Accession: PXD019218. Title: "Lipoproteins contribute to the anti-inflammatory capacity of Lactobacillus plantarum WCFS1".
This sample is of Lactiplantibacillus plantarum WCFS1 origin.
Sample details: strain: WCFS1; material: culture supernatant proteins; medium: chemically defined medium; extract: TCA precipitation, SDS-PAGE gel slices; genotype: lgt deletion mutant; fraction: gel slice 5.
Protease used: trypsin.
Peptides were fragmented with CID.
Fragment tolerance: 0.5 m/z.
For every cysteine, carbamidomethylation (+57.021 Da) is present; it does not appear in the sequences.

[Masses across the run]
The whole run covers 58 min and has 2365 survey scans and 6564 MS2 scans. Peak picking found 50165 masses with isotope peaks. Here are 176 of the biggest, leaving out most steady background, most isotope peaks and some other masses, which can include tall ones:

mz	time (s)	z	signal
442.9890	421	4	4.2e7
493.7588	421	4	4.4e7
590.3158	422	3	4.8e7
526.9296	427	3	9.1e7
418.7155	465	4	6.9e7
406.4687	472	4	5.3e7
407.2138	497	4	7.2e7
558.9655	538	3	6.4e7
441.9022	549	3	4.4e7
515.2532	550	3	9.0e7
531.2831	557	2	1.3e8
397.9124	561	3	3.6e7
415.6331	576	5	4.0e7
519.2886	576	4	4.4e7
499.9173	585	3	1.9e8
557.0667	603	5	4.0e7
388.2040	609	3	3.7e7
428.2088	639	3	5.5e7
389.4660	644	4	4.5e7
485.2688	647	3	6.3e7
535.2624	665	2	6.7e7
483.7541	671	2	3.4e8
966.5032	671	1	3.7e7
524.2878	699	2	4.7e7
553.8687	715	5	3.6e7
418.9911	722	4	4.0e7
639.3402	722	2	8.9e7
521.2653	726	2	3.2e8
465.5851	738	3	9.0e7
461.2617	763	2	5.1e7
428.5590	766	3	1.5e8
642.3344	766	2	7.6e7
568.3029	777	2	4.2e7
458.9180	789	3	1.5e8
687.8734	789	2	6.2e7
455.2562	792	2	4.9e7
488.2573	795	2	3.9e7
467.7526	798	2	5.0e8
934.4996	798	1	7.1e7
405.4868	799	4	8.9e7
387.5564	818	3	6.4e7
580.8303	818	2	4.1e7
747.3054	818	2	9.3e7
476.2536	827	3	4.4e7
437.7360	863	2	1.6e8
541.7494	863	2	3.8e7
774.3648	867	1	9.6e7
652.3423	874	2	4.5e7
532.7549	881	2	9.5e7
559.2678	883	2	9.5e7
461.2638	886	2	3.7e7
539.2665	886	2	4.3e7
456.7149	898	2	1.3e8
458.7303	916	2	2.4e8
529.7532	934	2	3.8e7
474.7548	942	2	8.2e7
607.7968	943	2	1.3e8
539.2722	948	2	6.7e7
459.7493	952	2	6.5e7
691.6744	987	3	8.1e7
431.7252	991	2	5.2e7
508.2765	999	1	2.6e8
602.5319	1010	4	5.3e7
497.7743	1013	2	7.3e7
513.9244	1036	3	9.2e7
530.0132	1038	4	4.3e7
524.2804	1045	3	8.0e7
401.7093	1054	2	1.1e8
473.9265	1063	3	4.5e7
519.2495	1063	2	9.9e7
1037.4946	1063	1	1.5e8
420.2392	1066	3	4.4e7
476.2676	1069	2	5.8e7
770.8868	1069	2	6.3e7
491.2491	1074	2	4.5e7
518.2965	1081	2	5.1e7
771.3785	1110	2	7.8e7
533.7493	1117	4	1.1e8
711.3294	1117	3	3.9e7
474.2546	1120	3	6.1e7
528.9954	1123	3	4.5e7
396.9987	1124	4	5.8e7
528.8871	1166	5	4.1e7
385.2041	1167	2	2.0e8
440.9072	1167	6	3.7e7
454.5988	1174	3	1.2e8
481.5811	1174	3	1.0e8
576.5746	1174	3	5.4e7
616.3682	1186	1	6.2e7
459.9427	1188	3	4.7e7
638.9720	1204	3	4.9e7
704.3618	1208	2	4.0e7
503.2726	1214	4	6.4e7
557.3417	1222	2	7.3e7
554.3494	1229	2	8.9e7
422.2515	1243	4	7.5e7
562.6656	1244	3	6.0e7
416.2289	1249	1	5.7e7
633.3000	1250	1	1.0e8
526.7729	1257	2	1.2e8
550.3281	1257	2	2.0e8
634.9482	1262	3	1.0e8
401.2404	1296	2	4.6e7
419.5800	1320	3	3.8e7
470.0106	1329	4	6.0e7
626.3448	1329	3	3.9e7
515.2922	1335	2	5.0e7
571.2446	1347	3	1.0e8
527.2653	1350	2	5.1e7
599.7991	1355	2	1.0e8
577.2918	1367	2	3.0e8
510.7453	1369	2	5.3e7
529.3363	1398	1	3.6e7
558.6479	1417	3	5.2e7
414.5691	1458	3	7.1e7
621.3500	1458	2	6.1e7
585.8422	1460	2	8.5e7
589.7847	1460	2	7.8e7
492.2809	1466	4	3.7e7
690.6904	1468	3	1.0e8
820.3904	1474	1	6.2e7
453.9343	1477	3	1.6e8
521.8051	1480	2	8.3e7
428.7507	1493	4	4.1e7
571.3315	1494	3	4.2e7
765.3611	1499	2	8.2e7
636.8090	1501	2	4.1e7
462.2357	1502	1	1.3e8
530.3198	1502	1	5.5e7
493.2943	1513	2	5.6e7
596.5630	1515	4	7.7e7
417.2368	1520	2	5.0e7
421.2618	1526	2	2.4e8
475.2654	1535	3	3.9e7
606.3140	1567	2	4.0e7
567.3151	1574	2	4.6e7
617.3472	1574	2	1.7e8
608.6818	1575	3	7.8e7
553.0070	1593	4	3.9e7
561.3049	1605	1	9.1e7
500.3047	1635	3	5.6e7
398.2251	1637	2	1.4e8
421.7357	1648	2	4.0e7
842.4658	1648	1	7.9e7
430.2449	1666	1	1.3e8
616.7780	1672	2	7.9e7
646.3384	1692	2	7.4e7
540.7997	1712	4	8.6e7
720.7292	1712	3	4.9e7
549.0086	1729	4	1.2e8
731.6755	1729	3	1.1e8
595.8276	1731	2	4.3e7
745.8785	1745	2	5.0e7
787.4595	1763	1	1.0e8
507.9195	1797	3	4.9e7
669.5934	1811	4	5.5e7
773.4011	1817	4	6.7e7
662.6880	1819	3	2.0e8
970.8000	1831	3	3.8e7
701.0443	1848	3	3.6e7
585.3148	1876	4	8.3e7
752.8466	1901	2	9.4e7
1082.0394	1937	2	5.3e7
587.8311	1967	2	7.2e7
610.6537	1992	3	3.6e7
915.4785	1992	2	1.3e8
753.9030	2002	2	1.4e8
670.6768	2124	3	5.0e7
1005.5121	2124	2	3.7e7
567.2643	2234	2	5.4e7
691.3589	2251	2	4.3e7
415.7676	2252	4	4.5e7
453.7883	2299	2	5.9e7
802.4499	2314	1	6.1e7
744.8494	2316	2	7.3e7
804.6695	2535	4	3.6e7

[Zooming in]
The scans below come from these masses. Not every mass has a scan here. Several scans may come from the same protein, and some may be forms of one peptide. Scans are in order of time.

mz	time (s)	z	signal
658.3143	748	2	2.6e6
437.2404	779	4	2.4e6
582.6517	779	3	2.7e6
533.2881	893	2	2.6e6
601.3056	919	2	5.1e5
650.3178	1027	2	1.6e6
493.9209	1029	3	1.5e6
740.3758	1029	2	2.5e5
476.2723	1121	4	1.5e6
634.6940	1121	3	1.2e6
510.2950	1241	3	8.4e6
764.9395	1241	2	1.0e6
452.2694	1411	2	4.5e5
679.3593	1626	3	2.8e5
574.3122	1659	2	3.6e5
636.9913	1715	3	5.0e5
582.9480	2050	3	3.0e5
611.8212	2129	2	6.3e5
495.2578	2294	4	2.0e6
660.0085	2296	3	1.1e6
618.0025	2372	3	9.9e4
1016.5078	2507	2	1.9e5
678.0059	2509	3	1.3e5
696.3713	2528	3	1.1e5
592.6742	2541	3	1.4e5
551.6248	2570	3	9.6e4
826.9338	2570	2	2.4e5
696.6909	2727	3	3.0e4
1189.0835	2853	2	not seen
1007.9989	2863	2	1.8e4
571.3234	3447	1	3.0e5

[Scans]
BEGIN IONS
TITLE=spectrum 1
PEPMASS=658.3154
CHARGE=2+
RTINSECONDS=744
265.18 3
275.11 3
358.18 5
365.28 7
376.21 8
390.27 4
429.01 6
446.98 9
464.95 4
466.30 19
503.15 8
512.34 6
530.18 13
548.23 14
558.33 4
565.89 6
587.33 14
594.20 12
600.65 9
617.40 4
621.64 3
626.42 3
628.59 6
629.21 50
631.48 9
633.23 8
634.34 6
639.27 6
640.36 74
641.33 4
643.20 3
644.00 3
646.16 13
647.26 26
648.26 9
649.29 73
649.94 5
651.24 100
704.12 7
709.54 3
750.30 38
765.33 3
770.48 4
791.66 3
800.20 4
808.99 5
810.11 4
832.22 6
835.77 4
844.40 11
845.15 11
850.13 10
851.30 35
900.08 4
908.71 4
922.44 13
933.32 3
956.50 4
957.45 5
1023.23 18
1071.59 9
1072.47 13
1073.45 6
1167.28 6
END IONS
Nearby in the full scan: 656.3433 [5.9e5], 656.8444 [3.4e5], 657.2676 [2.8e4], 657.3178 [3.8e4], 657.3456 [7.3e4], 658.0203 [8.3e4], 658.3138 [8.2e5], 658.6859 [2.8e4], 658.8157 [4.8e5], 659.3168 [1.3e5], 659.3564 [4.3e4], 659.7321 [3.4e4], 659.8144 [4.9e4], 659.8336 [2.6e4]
Candidates:
* EYTATVGQTM[+15.9949]AK [high]
From: Lipase/esterase, subfamily of SGNH-hydrolases (lp_2960, F9US95)
Labelled peaks: 365.28 y3 +M[+15.9949]AK, 466.30 y4 +T, 594.20 y5 +Q, 651.24 y6 +G, 750.30 y7 +V, 851.30 y8 +T, 922.44 y9 +A, 1023.23 y10 +T, 512.34 y10²⁺, 464.95 b4, 850.13 b8, 633.23 y6-H2O, 275.11 b2-H2O, 446.98 b4-H2O, 548.23 b5-H2O, 647.26 b6-H2O, 704.12 b7-H2O, 832.22 b8-H2O, 933.32 b9-H2O, 265.18 a2, 649.29 parent-H2O²⁺, 648.26 b6-H2O iso1

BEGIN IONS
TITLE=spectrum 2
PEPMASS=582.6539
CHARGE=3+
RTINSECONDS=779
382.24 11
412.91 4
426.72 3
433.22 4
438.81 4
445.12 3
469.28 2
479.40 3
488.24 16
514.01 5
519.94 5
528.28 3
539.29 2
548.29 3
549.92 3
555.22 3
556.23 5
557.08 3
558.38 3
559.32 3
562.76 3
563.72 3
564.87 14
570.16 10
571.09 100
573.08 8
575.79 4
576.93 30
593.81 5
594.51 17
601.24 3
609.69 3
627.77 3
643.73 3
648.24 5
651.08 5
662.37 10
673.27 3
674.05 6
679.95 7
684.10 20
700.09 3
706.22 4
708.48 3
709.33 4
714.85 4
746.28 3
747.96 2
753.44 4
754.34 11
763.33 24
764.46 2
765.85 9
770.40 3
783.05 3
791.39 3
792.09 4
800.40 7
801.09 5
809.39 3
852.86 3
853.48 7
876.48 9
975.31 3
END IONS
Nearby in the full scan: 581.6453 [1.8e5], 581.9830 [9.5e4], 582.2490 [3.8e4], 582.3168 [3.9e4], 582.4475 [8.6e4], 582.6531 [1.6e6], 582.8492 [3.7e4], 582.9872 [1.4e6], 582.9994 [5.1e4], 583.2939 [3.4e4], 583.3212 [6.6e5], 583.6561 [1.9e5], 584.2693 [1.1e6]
Candidates:
* QSLAKQDVLTNDKASK [high]
From: Glutamine ABC transporter, substrate binding protein (glnH1, F9UM85)
Labelled peaks: 433.22 y4, 548.29 y5 +D, 662.37 y6 +N, 763.33 y7 +T, 876.48 y8 +L, 488.24 y9²⁺ +V, 765.85 y14²⁺, 528.28 b5, 754.34 b7-NH3, 382.24 b4-H2O or y7²⁺, 576.93 parent-H2O³⁺, 764.46 y7 iso1

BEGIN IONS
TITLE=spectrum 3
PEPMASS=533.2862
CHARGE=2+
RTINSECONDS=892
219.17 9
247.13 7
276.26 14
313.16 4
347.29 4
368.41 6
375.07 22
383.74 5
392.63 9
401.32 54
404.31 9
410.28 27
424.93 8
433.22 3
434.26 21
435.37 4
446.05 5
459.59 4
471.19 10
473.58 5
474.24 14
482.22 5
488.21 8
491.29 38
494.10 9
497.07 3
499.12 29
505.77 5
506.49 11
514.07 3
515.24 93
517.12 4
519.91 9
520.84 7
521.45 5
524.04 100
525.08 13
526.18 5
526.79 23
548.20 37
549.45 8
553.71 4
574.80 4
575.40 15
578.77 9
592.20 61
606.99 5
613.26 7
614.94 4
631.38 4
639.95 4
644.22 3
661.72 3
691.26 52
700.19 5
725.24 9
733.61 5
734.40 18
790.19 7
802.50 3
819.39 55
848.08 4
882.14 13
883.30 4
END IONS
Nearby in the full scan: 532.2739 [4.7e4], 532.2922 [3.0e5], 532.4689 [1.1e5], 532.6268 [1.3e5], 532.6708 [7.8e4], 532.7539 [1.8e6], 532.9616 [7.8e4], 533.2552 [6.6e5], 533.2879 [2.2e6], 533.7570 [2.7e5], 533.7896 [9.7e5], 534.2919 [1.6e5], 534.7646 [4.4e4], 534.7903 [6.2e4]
Candidates:
* FVQVTSQTR [high]
From: Glutamine ABC transporter, substrate binding protein (glnH1, F9UM85)
Labelled peaks: 276.26 y2 +TR, 404.31 y3 +Q, 491.29 y4 +S, 592.20 y5 +T, 691.26 y6 +V, 819.39 y7 +Q, 410.28 y7²⁺, 247.13 b2 +FV, 375.07 b3 +Q, 474.24 b4 +V, 575.40 b5 +T, 644.22 b6-H2O, 219.17 a2, 347.29 a3, 524.04 parent-H2O²⁺

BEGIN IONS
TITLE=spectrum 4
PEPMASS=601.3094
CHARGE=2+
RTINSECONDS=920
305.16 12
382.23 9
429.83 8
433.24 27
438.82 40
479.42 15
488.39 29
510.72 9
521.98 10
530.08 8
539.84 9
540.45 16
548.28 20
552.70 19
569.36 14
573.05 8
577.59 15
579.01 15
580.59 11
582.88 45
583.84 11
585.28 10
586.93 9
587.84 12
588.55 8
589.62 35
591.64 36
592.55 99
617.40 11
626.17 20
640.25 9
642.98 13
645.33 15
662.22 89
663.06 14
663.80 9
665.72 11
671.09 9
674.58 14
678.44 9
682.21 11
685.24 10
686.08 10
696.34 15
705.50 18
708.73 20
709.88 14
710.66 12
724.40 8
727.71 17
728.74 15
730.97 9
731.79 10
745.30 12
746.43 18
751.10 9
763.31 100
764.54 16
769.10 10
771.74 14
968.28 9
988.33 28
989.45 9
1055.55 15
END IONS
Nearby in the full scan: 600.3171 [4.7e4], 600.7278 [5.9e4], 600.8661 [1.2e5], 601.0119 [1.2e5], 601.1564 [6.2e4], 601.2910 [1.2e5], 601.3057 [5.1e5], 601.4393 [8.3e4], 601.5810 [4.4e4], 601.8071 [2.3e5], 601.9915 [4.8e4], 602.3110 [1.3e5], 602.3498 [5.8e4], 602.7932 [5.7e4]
Relative to scan 2, the neutral mass is about 544.34 Da lighter. Shared peaks include that scan's y4, y5, y6, y7 and y9²⁺.
Candidates:
* [-17.0265]-QDVLTNDKASK [high]
From: Glutamine ABC transporter, substrate binding protein (glnH1, F9UM85)
Labelled peaks: 305.16 y3 +ASK, 433.24 y4 +K, 548.28 y5 +D, 662.22 y6 +N, 763.31 y7 +T, 382.23 y7²⁺, 438.82 y8²⁺ +L, 488.39 y9²⁺ +V, 968.28 b9, 1055.55 b10 +S, 530.08 y5-H2O, 429.83 y8-H2O²⁺, 592.55 parent-H2O²⁺, 663.06 y6 iso1

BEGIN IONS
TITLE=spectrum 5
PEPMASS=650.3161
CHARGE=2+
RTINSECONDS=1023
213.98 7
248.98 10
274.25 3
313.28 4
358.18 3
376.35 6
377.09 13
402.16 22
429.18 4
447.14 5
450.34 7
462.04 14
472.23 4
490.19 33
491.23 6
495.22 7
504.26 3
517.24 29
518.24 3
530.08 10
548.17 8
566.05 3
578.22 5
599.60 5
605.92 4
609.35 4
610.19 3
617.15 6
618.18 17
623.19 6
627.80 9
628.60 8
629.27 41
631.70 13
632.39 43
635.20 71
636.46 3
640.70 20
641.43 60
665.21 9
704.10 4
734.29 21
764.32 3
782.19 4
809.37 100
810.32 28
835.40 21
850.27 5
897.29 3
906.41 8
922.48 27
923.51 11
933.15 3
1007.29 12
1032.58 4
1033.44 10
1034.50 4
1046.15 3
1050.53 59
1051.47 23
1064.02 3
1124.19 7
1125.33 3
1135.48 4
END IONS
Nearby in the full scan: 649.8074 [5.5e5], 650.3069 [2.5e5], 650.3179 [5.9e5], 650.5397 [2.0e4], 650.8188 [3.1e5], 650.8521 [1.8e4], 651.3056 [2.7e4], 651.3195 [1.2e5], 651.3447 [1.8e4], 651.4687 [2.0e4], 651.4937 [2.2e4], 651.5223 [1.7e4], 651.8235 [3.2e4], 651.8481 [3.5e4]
Compared with scan 1, the neutral mass is about 16.00 Da lighter. Recurring here: scan 1's b8. Moved by the same mass: scan 1's y5 to 578.22, y6 to 635.20, y7 to 734.29, y8 to 835.40, y9 to 906.41.
Candidates:
* EYTATVGQTMAK [high]
From: Lipase/esterase, subfamily of SGNH-hydrolases (lp_2960, F9US95)
Labelled peaks: 578.22 y5, 635.20 y6 +G, 734.29 y7 +V, 835.40 y8 +T, 906.41 y9 +A, 1007.29 y10 +T, 504.26 y10²⁺, 566.05 b5, 665.21 b6 +V, 850.27 b8 +GQ, 617.15 y6-H2O, 618.18 y6-NH3, 377.09 b3-NH3, 447.14 b4-H2O, 548.17 b5-H2O, 1135.48 b11-H2O, 641.43 parent-H2O²⁺

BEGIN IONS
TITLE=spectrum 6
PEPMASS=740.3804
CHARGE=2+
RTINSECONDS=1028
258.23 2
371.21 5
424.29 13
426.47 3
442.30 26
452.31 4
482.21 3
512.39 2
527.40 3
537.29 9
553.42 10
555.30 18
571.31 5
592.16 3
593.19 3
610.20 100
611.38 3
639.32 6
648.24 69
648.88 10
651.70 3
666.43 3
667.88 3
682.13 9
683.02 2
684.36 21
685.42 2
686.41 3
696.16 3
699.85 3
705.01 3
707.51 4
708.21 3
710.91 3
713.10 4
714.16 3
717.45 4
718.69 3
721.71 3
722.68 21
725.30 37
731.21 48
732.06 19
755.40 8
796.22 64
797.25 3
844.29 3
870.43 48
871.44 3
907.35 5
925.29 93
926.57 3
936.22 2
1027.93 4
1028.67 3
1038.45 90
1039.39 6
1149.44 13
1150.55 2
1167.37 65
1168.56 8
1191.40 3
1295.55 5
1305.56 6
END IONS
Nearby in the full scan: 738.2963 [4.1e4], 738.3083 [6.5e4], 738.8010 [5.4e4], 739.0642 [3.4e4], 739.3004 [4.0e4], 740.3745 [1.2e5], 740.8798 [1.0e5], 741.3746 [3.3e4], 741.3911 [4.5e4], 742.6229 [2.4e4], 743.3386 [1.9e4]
Candidates:
* ALKEIEADGTYNR [high]
From: Glutamine ABC transporter, substrate binding protein (glnH1, F9UM85)
Labelled peaks: 452.31 y3 +YNR, 553.42 y4 +T, 610.20 y5 +G, 725.30 y6 +D, 796.22 y7 +A, 925.29 y8 +E, 1038.45 y9 +I, 1167.37 y10 +E, 1295.55 y11 +K, 648.24 y11²⁺, 705.01 y12²⁺ +L, 442.30 b4, 555.30 b5 +I, 684.36 b6 +E, 755.40 b7 +A, 870.43 b8 +D, 1305.56 b12, 592.16 y5-H2O, 708.21 y6-NH3, 907.35 y8-H2O, 1149.44 y10-H2O, 424.29 b4-H2O, 537.29 b5-H2O, 666.43 b6-H2O, 527.40 a5, 731.21 parent-H2O²⁺, 611.38 y5 iso1, 685.42 b6 iso1, 797.25 y7 iso1, 871.44 b8 iso1, 1039.39 y9 iso1, 1168.56 y10 iso1

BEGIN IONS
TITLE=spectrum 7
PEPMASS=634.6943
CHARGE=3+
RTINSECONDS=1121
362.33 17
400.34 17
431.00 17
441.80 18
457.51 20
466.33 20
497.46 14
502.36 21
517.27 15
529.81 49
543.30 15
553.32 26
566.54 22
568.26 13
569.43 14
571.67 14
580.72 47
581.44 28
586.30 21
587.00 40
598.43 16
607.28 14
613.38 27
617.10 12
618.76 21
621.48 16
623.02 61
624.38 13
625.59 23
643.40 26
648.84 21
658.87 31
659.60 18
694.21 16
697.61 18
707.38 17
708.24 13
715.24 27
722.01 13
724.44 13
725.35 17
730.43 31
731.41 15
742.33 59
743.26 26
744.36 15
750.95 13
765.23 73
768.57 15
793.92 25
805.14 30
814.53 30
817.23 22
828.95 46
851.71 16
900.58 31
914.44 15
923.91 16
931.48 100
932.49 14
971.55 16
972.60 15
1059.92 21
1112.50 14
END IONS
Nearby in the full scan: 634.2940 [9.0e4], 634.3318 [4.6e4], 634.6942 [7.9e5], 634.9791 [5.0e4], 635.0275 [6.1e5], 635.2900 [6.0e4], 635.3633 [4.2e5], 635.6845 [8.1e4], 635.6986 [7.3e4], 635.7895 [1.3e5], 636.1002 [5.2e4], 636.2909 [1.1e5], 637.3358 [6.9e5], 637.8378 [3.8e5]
Candidates:
* SGTKVLGVTGANSVENIKK [high]
From: Glutamine ABC transporter, substrate binding protein (glnH1, F9UM85)
Labelled peaks: 502.36 y4, 730.43 y6 +VE, 931.48 y8 +NS, 580.72 y11²⁺ +TGA, 658.87 y13²⁺ +GV, 765.23 y15²⁺ +VL, 828.95 y16²⁺ +K, 586.30 b6, 643.40 b7 +G, 742.33 b8 +V, 900.58 b10 +TG, 971.55 b11 +A, 543.30 b12²⁺ +N, 814.53 b17²⁺, 613.38 y5-H2O, 914.44 y8-NH3, 724.44 b8-H2O, 587.00 b13²⁺ or y17³⁺, 731.41 y6 iso1, 743.26 b8 iso1, 932.49 y8 iso1

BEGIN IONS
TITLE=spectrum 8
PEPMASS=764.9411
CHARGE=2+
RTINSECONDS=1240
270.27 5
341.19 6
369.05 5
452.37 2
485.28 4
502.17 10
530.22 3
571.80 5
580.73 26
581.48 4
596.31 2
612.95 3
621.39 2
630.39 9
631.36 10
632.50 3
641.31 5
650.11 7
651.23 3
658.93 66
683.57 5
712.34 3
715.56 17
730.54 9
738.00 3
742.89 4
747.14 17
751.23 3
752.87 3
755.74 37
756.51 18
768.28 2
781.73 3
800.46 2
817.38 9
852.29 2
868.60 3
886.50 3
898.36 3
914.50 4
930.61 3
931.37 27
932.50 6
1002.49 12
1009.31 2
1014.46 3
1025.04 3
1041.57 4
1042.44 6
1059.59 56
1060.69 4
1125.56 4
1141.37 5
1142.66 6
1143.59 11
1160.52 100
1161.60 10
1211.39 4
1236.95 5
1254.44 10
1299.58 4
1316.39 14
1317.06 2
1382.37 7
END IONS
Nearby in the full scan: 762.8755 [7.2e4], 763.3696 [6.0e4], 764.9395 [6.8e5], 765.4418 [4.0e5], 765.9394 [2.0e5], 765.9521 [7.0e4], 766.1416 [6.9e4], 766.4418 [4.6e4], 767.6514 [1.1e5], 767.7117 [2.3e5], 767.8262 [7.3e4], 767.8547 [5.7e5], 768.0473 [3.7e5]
Relative to scan 7, the neutral mass is about 373.19 Da lighter. Recurring here: that scan's y4, y6, y8, y11²⁺ and y13²⁺. Moved by the same mass: scan 7's b7 to 270.27 (b3 here), b8 to 369.05 (b4 here).
Candidates:
* VLGVTGANSVENIKK [high]
From: Glutamine ABC transporter, substrate binding protein (glnH1, F9UM85)
Labelled peaks: 502.17 y4, 631.36 y5 +E, 730.54 y6 +V, 817.38 y7 +S, 931.37 y8 +N, 1002.49 y9 +A, 1059.59 y10 +G, 530.22 y10²⁺, 1160.52 y11 +T, 580.73 y11²⁺, 630.39 y12²⁺ +V, 1316.39 y13 +G, 658.93 y13²⁺, 715.56 y14²⁺ +L, 270.27 b3 +VLG, 369.05 b4 +V, 898.36 b10, 1141.37 b12 +EN, 1254.44 b13 +I, 485.28 y4-NH3, 800.46 y7-NH3, 914.50 y8-NH3, 1041.57 y10-H2O, 1042.44 y10-NH3, 1142.66 y11-H2O, 1143.59 y11-NH3, 1299.58 y13-NH3, 452.37 b5-H2O, 1009.31 b11-H2O, 341.19 a4, 755.74 parent-H2O²⁺, 632.50 y5 iso1, 932.50 y8 iso1, 1060.69 y10 iso1, 1161.60 y11 iso1

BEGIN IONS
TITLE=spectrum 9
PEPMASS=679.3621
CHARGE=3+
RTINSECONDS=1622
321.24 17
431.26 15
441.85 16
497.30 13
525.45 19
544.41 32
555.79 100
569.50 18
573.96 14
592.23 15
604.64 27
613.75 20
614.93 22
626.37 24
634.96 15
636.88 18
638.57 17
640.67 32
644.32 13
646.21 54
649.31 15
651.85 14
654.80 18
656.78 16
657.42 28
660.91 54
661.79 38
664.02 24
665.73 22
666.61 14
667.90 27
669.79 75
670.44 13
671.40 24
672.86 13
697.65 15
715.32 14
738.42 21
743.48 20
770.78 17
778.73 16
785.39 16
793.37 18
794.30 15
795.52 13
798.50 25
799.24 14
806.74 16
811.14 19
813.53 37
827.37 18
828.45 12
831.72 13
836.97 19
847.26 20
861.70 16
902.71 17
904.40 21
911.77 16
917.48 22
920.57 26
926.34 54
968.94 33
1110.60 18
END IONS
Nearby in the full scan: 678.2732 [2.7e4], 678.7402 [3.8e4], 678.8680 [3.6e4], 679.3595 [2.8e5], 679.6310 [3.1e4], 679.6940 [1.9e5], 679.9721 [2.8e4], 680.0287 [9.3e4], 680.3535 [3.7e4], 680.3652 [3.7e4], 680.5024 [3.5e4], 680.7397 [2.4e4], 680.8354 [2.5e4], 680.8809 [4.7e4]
Candidates:
* VPGKDWQDPNNQLIAAAAK [high]
From: Lipase/esterase, subfamily of SGNH-hydrolases (lp_2960, F9US95)
Labelled peaks: 431.26 y5, 544.41 y6 +I, 657.42 y7 +L, 785.39 y8 +Q, 1110.60 y11 +PNN, 555.79 y11²⁺, 770.78 y14²⁺ +WQD, 920.57 y17²⁺ +GKD, 968.94 y18²⁺ +P, 497.30 b5, 926.34 b8 +WQD, 569.50 b10²⁺ +PN, 626.37 b11²⁺ +N, 793.37 b7-H2O

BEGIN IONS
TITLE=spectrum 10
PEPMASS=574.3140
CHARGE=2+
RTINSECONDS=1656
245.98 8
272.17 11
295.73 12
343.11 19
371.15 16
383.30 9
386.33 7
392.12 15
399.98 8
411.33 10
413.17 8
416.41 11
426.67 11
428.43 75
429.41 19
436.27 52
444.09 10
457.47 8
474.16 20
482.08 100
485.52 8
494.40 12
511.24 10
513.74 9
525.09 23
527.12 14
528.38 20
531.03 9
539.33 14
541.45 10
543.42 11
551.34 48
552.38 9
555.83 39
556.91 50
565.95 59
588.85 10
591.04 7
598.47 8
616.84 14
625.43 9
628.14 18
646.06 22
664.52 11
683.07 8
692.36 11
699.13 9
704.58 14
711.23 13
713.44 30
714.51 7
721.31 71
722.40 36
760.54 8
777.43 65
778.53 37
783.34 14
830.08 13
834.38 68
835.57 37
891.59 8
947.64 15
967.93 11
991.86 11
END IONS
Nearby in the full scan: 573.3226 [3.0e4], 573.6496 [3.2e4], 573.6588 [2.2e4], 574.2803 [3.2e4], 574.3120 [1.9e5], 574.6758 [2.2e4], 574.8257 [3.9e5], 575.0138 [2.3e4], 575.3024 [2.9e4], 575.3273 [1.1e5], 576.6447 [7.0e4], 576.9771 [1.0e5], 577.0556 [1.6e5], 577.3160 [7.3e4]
Candidates:
* VTGIGDSIMVR [fairly high]
From: Lipase/esterase, subfamily of SGNH-hydrolases (lp_2960, F9US95)
Labelled peaks: 777.43 y7, 947.64 y9 +GI, 525.09 y10²⁺ +T, 371.15 b4, 428.43 b5 +G, 543.42 b6 +D, 429.41 b5 iso1, 778.53 y7 iso1

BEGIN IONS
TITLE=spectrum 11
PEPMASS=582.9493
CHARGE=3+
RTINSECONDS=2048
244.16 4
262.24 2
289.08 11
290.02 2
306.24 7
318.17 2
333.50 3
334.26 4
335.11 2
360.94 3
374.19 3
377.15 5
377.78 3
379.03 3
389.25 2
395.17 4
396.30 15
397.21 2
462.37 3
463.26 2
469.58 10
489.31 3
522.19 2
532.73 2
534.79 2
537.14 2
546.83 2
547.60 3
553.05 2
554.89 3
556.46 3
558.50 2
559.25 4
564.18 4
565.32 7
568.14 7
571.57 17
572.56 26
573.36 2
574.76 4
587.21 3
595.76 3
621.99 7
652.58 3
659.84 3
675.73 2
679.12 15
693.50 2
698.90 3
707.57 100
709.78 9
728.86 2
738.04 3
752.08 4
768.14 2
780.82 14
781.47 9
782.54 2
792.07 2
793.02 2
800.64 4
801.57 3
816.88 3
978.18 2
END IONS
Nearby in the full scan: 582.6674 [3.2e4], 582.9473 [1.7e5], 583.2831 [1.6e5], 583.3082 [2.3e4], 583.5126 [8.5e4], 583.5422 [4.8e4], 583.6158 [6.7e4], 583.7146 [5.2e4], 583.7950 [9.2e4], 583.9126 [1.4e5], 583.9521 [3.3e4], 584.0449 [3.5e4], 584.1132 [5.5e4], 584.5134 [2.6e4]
Candidates:
* WFGNVAGFDYKEASR [high]
From: Glutamine ABC transporter, substrate binding protein (glnH1, F9UM85)
Labelled peaks: 262.24 y2 +SR, 462.37 y4 +EA, 572.56 y10²⁺, 679.12 y12²⁺ +NV, 707.57 y13²⁺ +G, 780.82 y14²⁺ +F, 334.26 b2 +WF, 306.24 a2

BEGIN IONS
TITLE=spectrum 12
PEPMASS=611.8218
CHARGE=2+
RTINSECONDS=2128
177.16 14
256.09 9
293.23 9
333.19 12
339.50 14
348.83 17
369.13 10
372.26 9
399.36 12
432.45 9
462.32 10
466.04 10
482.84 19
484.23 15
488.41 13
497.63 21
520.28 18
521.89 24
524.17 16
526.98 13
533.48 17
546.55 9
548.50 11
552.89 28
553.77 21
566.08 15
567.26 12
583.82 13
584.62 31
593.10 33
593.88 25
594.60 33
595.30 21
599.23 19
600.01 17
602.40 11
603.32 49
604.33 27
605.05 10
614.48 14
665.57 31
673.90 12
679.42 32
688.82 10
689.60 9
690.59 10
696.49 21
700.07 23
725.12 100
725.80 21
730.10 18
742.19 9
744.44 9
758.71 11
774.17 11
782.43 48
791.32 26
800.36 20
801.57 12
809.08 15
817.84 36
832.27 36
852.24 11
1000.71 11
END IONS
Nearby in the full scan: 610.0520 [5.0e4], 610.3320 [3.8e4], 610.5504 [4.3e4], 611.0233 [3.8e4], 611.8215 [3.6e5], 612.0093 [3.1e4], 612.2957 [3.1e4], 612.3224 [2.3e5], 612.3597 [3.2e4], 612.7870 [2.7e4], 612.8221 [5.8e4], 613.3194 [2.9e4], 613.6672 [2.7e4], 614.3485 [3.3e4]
Candidates:
* GFDADIATALTK [fairly high]
From: Glutamine ABC transporter, substrate binding protein (glnH1, F9UM85)
Labelled peaks: 432.45 y4, 533.48 y5 +T, 832.27 y8 +DIA, 791.32 b8, 177.16 a2

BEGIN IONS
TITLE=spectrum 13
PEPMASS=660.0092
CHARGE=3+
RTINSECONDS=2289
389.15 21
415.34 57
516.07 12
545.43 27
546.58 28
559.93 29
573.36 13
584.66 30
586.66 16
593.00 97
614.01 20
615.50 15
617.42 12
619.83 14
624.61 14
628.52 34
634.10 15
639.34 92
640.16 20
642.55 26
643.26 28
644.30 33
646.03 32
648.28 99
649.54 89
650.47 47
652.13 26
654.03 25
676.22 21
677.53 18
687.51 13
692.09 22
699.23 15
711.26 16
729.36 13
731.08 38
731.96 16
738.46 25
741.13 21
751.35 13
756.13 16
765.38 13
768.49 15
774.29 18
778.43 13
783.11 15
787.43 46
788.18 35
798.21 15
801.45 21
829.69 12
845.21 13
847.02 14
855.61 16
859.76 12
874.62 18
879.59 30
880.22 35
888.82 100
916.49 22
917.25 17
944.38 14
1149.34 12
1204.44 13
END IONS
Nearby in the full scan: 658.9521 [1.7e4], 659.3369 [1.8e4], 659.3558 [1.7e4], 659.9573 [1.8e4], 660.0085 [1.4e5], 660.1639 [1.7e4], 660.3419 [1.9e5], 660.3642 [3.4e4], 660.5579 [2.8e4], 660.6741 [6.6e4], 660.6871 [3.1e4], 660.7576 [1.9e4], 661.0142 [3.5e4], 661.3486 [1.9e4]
Candidates:
* TTSDLKQIFDHFNVNAK [high]
From: Lipase/esterase, subfamily of SGNH-hydrolases (lp_2960, F9US95)
Labelled peaks: 545.43 y5, 415.34 y7²⁺ +HF, 944.38 y8 +D, 546.58 y9²⁺ +F, 1204.44 y10 +I, 731.08 y12²⁺ +KQ, 787.43 y13²⁺ +L, 845.21 y14²⁺ +D, 888.82 y15²⁺ +S, 593.00 y15³⁺, 644.30 b11²⁺, 916.49 b16²⁺, 774.29 b7 or b13²⁺

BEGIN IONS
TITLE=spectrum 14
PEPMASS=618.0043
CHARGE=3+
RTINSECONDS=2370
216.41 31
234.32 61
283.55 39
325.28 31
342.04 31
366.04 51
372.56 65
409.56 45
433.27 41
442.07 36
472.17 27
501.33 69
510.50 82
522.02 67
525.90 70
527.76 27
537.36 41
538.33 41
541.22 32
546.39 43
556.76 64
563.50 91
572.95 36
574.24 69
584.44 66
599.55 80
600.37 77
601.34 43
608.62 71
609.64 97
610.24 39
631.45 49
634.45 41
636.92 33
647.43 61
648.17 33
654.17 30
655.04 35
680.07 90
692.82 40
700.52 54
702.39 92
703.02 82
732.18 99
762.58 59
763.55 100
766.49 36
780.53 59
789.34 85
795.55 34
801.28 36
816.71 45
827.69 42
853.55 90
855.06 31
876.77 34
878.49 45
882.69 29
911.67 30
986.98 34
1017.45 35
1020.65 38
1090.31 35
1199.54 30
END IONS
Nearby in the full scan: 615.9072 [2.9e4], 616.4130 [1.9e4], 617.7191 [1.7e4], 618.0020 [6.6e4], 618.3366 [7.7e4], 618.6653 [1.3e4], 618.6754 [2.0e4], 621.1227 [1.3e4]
Candidates:
* AKVLELSDYAQAMTALK [high]
From: Glutamine ABC transporter, substrate binding protein (glnH1, F9UM85)
Labelled peaks: 563.50 y5, 634.45 y6 +A, 762.58 y7 +Q, 556.76 y10²⁺ +DYA, 541.22 b5, 510.50 b9²⁺, 853.55 b16²⁺

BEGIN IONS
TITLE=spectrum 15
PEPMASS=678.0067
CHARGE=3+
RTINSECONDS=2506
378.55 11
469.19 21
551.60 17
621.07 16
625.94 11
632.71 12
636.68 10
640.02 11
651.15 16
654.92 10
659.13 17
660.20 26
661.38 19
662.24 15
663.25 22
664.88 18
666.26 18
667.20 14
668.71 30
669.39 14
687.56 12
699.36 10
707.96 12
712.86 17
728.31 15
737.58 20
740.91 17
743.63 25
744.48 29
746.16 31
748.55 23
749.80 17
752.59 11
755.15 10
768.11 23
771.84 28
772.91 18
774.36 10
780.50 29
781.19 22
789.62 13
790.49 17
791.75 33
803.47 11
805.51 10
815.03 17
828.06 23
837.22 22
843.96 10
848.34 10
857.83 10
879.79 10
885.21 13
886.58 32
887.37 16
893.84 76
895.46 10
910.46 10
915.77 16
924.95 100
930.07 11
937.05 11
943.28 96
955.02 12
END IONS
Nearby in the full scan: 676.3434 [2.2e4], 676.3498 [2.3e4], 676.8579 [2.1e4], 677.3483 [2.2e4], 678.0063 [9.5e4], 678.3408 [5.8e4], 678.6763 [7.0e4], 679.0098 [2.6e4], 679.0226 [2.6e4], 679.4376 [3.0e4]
Candidates:
* QVDFTNSYFDAGQSLLVK [fairly high]
From: Glutamine ABC transporter, substrate binding protein (glnH1, F9UM85)
Labelled peaks: 687.56 y6, 744.48 y7 +G, 621.07 y11²⁺, 737.58 b13²⁺, 893.84 b16²⁺ +SLL, 943.28 b17²⁺ +V, 774.36 b7-H2O, 771.84 y14²⁺ or b14-H2O²⁺

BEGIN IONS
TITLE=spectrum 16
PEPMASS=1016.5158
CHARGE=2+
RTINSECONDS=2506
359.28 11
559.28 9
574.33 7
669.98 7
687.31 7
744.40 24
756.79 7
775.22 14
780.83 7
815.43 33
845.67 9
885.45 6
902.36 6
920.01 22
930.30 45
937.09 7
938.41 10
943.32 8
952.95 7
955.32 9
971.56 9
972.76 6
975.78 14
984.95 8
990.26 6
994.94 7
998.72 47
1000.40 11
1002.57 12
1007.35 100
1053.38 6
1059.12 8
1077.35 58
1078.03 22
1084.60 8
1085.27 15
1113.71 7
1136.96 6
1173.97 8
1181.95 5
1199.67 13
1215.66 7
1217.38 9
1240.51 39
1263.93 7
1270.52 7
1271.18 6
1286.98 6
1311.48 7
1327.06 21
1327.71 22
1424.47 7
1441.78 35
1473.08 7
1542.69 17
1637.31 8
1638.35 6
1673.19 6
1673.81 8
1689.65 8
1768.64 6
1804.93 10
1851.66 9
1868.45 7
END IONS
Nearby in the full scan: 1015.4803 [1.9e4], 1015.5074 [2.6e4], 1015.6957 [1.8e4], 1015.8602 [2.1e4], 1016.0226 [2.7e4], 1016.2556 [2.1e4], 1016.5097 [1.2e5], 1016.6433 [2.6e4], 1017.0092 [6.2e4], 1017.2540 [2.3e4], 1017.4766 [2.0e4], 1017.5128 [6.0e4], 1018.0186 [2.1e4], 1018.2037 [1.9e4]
Candidates:
* QVDFTNSYFDAGQSLLVK [high]
From: Glutamine ABC transporter, substrate binding protein (glnH1, F9UM85)
Labelled peaks: 359.28 y3 +LVK, 559.28 y5 +SL, 744.40 y7 +GQ, 815.43 y8 +A, 930.30 y9 +D, 1077.35 y10 +F, 1240.51 y11 +Y, 1327.71 y12 +S, 1441.78 y13 +N, 1542.69 y14 +T, 1689.65 y15 +F, 845.67 y15²⁺, 1804.93 y16 +D, 955.32 b8, 1217.38 b10 +FD, 1673.81 b15, 574.33 b5-NH3, 775.22 b7-NH3, 938.41 b8-NH3, 1084.60 b9-H2O, 1085.27 b9-NH3, 1270.52 b11-H2O, 1768.64 b16-H2O, 1007.35 parent-H2O²⁺

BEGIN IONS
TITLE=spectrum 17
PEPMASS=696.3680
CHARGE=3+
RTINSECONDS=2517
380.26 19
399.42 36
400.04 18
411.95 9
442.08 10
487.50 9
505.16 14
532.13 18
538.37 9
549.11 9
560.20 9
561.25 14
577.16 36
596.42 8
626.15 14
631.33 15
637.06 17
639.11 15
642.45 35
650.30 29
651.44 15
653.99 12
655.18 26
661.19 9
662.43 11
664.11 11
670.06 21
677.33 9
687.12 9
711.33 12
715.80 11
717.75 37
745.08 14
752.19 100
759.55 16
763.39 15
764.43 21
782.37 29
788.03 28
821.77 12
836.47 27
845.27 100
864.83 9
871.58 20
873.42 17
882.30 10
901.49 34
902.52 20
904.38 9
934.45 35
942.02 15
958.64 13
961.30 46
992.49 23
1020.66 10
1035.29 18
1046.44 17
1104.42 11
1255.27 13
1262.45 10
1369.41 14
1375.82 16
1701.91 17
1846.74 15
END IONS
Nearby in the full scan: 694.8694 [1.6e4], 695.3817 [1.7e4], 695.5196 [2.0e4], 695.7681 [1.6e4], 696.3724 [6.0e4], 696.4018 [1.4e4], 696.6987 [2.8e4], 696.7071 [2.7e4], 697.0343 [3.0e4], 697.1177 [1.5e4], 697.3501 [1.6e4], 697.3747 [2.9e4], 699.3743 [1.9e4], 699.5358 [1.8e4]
Candidates:
* NGNIDAILATMTITPEREK [low]
* NGNIDAIIATMTITPEREK [low]
Mass alone cannot separate the I and L versions.
From: Glutamine ABC transporter, substrate binding protein (glnH1, F9UM85)
Labelled peaks for the leading candidate: 561.25 y4, 759.55 y6 +TP, 380.26 y6²⁺, 487.50 y8²⁺ +TI, 1104.42 y9 +M, 639.11 y11²⁺ +AT, 752.19 y13²⁺ +IL, 845.27 y15²⁺ +DA, 901.49 y16²⁺ +I, 958.64 y17²⁺ +N, 399.42 b4, 882.30 b9, 442.08 b9²⁺, 715.80 b14²⁺

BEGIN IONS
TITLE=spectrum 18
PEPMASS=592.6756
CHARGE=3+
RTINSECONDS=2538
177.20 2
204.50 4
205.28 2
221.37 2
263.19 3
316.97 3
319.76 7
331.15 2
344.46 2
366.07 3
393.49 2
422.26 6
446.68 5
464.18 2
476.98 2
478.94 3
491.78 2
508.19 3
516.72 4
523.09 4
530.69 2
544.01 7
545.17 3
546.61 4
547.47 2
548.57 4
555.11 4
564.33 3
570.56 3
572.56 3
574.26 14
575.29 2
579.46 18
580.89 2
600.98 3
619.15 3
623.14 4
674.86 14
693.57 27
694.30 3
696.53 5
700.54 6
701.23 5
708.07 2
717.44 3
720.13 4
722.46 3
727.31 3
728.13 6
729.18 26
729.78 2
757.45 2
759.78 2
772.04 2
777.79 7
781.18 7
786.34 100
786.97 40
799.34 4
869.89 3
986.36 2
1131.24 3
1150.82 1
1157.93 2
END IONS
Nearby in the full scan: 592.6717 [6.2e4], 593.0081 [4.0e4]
Candidates:
* GFDADIATALTKRVLGK [high]
From: Glutamine ABC transporter, substrate binding protein (glnH1, F9UM85)
Labelled peaks: 572.56 y5, 700.54 y6 +K, 1157.93 y11, 579.46 y11²⁺, 693.57 y13²⁺ +DI, 729.18 y14²⁺ +A, 786.34 y15²⁺ +D

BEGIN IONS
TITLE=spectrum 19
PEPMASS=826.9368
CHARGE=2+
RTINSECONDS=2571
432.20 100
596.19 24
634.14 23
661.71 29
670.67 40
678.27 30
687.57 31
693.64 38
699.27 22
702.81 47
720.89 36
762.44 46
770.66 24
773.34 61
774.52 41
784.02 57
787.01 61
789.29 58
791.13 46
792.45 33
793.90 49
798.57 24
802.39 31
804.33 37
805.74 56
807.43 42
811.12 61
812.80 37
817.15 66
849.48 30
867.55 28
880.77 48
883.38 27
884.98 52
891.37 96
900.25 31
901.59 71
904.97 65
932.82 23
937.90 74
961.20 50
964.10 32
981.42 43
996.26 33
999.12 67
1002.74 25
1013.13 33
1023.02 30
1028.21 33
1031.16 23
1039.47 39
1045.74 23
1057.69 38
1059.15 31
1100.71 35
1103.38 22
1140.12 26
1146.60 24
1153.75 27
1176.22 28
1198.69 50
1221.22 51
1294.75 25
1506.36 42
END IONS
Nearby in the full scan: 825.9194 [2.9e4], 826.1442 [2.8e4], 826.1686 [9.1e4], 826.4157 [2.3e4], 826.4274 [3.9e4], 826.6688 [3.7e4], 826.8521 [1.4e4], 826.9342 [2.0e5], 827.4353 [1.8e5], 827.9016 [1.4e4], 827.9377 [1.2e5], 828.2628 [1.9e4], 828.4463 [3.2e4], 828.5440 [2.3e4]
Candidates:
* VLELSDYAQAMTALK [high]
From: Glutamine ABC transporter, substrate binding protein (glnH1, F9UM85)
Labelled peaks: 432.20 y4, 634.14 y6 +AM, 762.44 y7 +Q, 996.26 y9 +YA, 1198.69 y11 +SD, 720.89 y13²⁺ +EL, 891.37 b8

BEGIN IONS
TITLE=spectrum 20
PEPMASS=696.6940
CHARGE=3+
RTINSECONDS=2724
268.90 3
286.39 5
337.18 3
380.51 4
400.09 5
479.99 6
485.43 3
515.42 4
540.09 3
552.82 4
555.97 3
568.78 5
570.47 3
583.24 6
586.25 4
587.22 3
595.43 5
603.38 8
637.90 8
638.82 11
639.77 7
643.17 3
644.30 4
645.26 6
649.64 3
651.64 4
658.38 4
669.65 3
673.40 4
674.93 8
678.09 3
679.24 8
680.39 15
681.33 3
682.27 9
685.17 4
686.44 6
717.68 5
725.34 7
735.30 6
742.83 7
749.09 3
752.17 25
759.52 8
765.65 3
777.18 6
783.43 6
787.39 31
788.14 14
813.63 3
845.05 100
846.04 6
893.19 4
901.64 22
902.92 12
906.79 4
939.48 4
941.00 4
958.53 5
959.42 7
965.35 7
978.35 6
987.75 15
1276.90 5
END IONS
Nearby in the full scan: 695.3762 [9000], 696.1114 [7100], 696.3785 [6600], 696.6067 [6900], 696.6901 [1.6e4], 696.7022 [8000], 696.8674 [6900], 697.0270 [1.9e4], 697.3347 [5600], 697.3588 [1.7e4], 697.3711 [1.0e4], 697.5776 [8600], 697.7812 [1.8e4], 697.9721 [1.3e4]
Candidates:
* N[+0.9840]GNIDAILATMTITPEREK [low]
* NGN[+0.9840]IDAILATMTITPEREK [very low]
* NGN[+0.9840]IDAIIATMTITPEREK [very low]
From: Glutamine ABC transporter, substrate binding protein (glnH1, F9UM85)
Labelled peaks for the leading candidate: 658.38 y5, 759.52 y6 +T, 552.82 y9²⁺ +MTI, 603.38 y10²⁺ +T, 638.82 y11²⁺ +A, 752.17 y13²⁺ +IL, 787.39 y14²⁺ +A, 845.05 y15²⁺ +D, 901.64 y16²⁺ +I, 958.53 y17²⁺ +N, 400.09 b4, 586.25 b6 +DA, 682.27 b7-NH3

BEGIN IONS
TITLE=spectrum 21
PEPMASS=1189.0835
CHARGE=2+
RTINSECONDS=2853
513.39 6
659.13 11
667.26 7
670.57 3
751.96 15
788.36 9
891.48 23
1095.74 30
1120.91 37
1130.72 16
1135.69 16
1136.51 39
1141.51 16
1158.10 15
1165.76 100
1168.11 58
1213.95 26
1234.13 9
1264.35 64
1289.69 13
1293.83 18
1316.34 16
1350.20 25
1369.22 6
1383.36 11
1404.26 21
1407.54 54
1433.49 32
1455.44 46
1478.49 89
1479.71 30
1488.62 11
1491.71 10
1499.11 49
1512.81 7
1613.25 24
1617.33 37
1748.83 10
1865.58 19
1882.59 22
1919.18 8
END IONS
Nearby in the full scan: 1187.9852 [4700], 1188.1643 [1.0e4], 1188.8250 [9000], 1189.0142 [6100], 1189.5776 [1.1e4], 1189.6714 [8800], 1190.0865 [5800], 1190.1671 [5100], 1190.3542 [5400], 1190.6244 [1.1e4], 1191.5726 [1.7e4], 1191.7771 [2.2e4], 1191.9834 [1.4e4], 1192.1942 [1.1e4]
Candidates: not identified

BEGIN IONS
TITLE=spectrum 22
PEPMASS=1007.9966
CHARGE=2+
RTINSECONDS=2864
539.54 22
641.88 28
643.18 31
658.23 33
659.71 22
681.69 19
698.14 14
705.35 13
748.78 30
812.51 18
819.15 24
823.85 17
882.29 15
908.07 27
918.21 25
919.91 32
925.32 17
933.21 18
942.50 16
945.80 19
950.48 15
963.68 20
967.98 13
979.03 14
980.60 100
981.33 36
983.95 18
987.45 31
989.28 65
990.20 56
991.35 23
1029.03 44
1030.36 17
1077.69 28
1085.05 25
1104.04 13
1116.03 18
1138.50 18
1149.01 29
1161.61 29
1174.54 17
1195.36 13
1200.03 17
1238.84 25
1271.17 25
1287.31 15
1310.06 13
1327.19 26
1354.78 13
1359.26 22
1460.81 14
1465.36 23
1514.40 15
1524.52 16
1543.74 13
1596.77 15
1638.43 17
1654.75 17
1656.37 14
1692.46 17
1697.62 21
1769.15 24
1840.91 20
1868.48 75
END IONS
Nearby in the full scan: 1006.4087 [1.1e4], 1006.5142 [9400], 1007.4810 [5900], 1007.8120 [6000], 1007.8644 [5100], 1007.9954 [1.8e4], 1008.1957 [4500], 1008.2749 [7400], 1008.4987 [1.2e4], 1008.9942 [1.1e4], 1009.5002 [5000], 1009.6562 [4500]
Candidates:
* [-17.0265]-QVDFTNSYFDAGQSLLVK [fairly high]
From: Glutamine ABC transporter, substrate binding protein (glnH1, F9UM85)
Labelled peaks: 1327.19 y12, 1085.05 b9, 1200.03 b10 +D, 1271.17 b11 +A, 1656.37 b15, 1868.48 b17 +LV, 1524.52 y14-H2O, 919.91 b8-H2O, 1310.06 b12-H2O, 1638.43 b15-H2O

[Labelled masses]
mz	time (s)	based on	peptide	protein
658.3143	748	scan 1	EYTATVGQTM[+15.9949]AK	Lipase/esterase, subfamily of SGNH-hydrolases (F9US95)
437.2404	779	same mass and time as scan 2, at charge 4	QSLAKQDVLTNDKASK	glnH1
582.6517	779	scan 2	QSLAKQDVLTNDKASK	glnH1
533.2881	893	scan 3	FVQVTSQTR	glnH1
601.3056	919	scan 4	[-17.0265]-QDVLTNDKASK	glnH1
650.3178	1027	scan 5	EYTATVGQTMAK	Lipase/esterase, subfamily of SGNH-hydrolases (F9US95)
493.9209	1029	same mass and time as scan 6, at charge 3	ALKEIEADGTYNR	glnH1
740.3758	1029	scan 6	ALKEIEADGTYNR	glnH1
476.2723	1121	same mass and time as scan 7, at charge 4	SGTKVLGVTGANSVENIKK	glnH1
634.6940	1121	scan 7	SGTKVLGVTGANSVENIKK	glnH1
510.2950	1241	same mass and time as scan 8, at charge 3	VLGVTGANSVENIKK	glnH1
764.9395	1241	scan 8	VLGVTGANSVENIKK	glnH1
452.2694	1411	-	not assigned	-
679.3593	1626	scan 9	VPGKDWQDPNNQLIAAAAK	Lipase/esterase, subfamily of SGNH-hydrolases (F9US95)
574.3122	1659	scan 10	VTGIGDSIMVR	Lipase/esterase, subfamily of SGNH-hydrolases (F9US95)
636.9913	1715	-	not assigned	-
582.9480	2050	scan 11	WFGNVAGFDYKEASR	glnH1
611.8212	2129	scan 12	GFDADIATALTK	glnH1
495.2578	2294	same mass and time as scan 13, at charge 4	TTSDLKQIFDHFNVNAK	Lipase/esterase, subfamily of SGNH-hydrolases (F9US95)
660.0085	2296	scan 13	TTSDLKQIFDHFNVNAK	Lipase/esterase, subfamily of SGNH-hydrolases (F9US95)
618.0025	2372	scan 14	AKVLELSDYAQAMTALK	glnH1
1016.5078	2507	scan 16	QVDFTNSYFDAGQSLLVK	glnH1
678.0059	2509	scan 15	QVDFTNSYFDAGQSLLVK	glnH1
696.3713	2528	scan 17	NGNIDAILATMTITPEREK (I or L uncertain)	glnH1
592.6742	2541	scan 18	GFDADIATALTKRVLGK	glnH1
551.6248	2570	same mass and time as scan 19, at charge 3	VLELSDYAQAMTALK	glnH1
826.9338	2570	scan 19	VLELSDYAQAMTALK	glnH1
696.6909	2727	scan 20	N[+0.9840]GNIDAILATMTITPEREK (site uncertain)	glnH1
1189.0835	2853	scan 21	not assigned	-
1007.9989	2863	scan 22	[-17.0265]-QVDFTNSYFDAGQSLLVK	glnH1
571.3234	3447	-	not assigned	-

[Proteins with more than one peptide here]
- Scans 1, 5, 9, 10 and 13: 4 peptides of Lipase/esterase, subfamily of SGNH-hydrolases (lp_2960, F9US95). These scans cover residues 78-105, 165-183 and 218-229 of its 233 residues.
- Scans 2, 3, 4, 6, 7, 8, 11, 12, 14, 15, 16, 17, 18, 19, 20 and 22: 13 peptides of Glutamine ABC transporter, substrate binding protein (glnH1, F9UM85). These scans cover residues 28-43, 68-84, 90-98, 104-140, 154-172, 177-193, 247-259 and 264-278 of its 278 residues.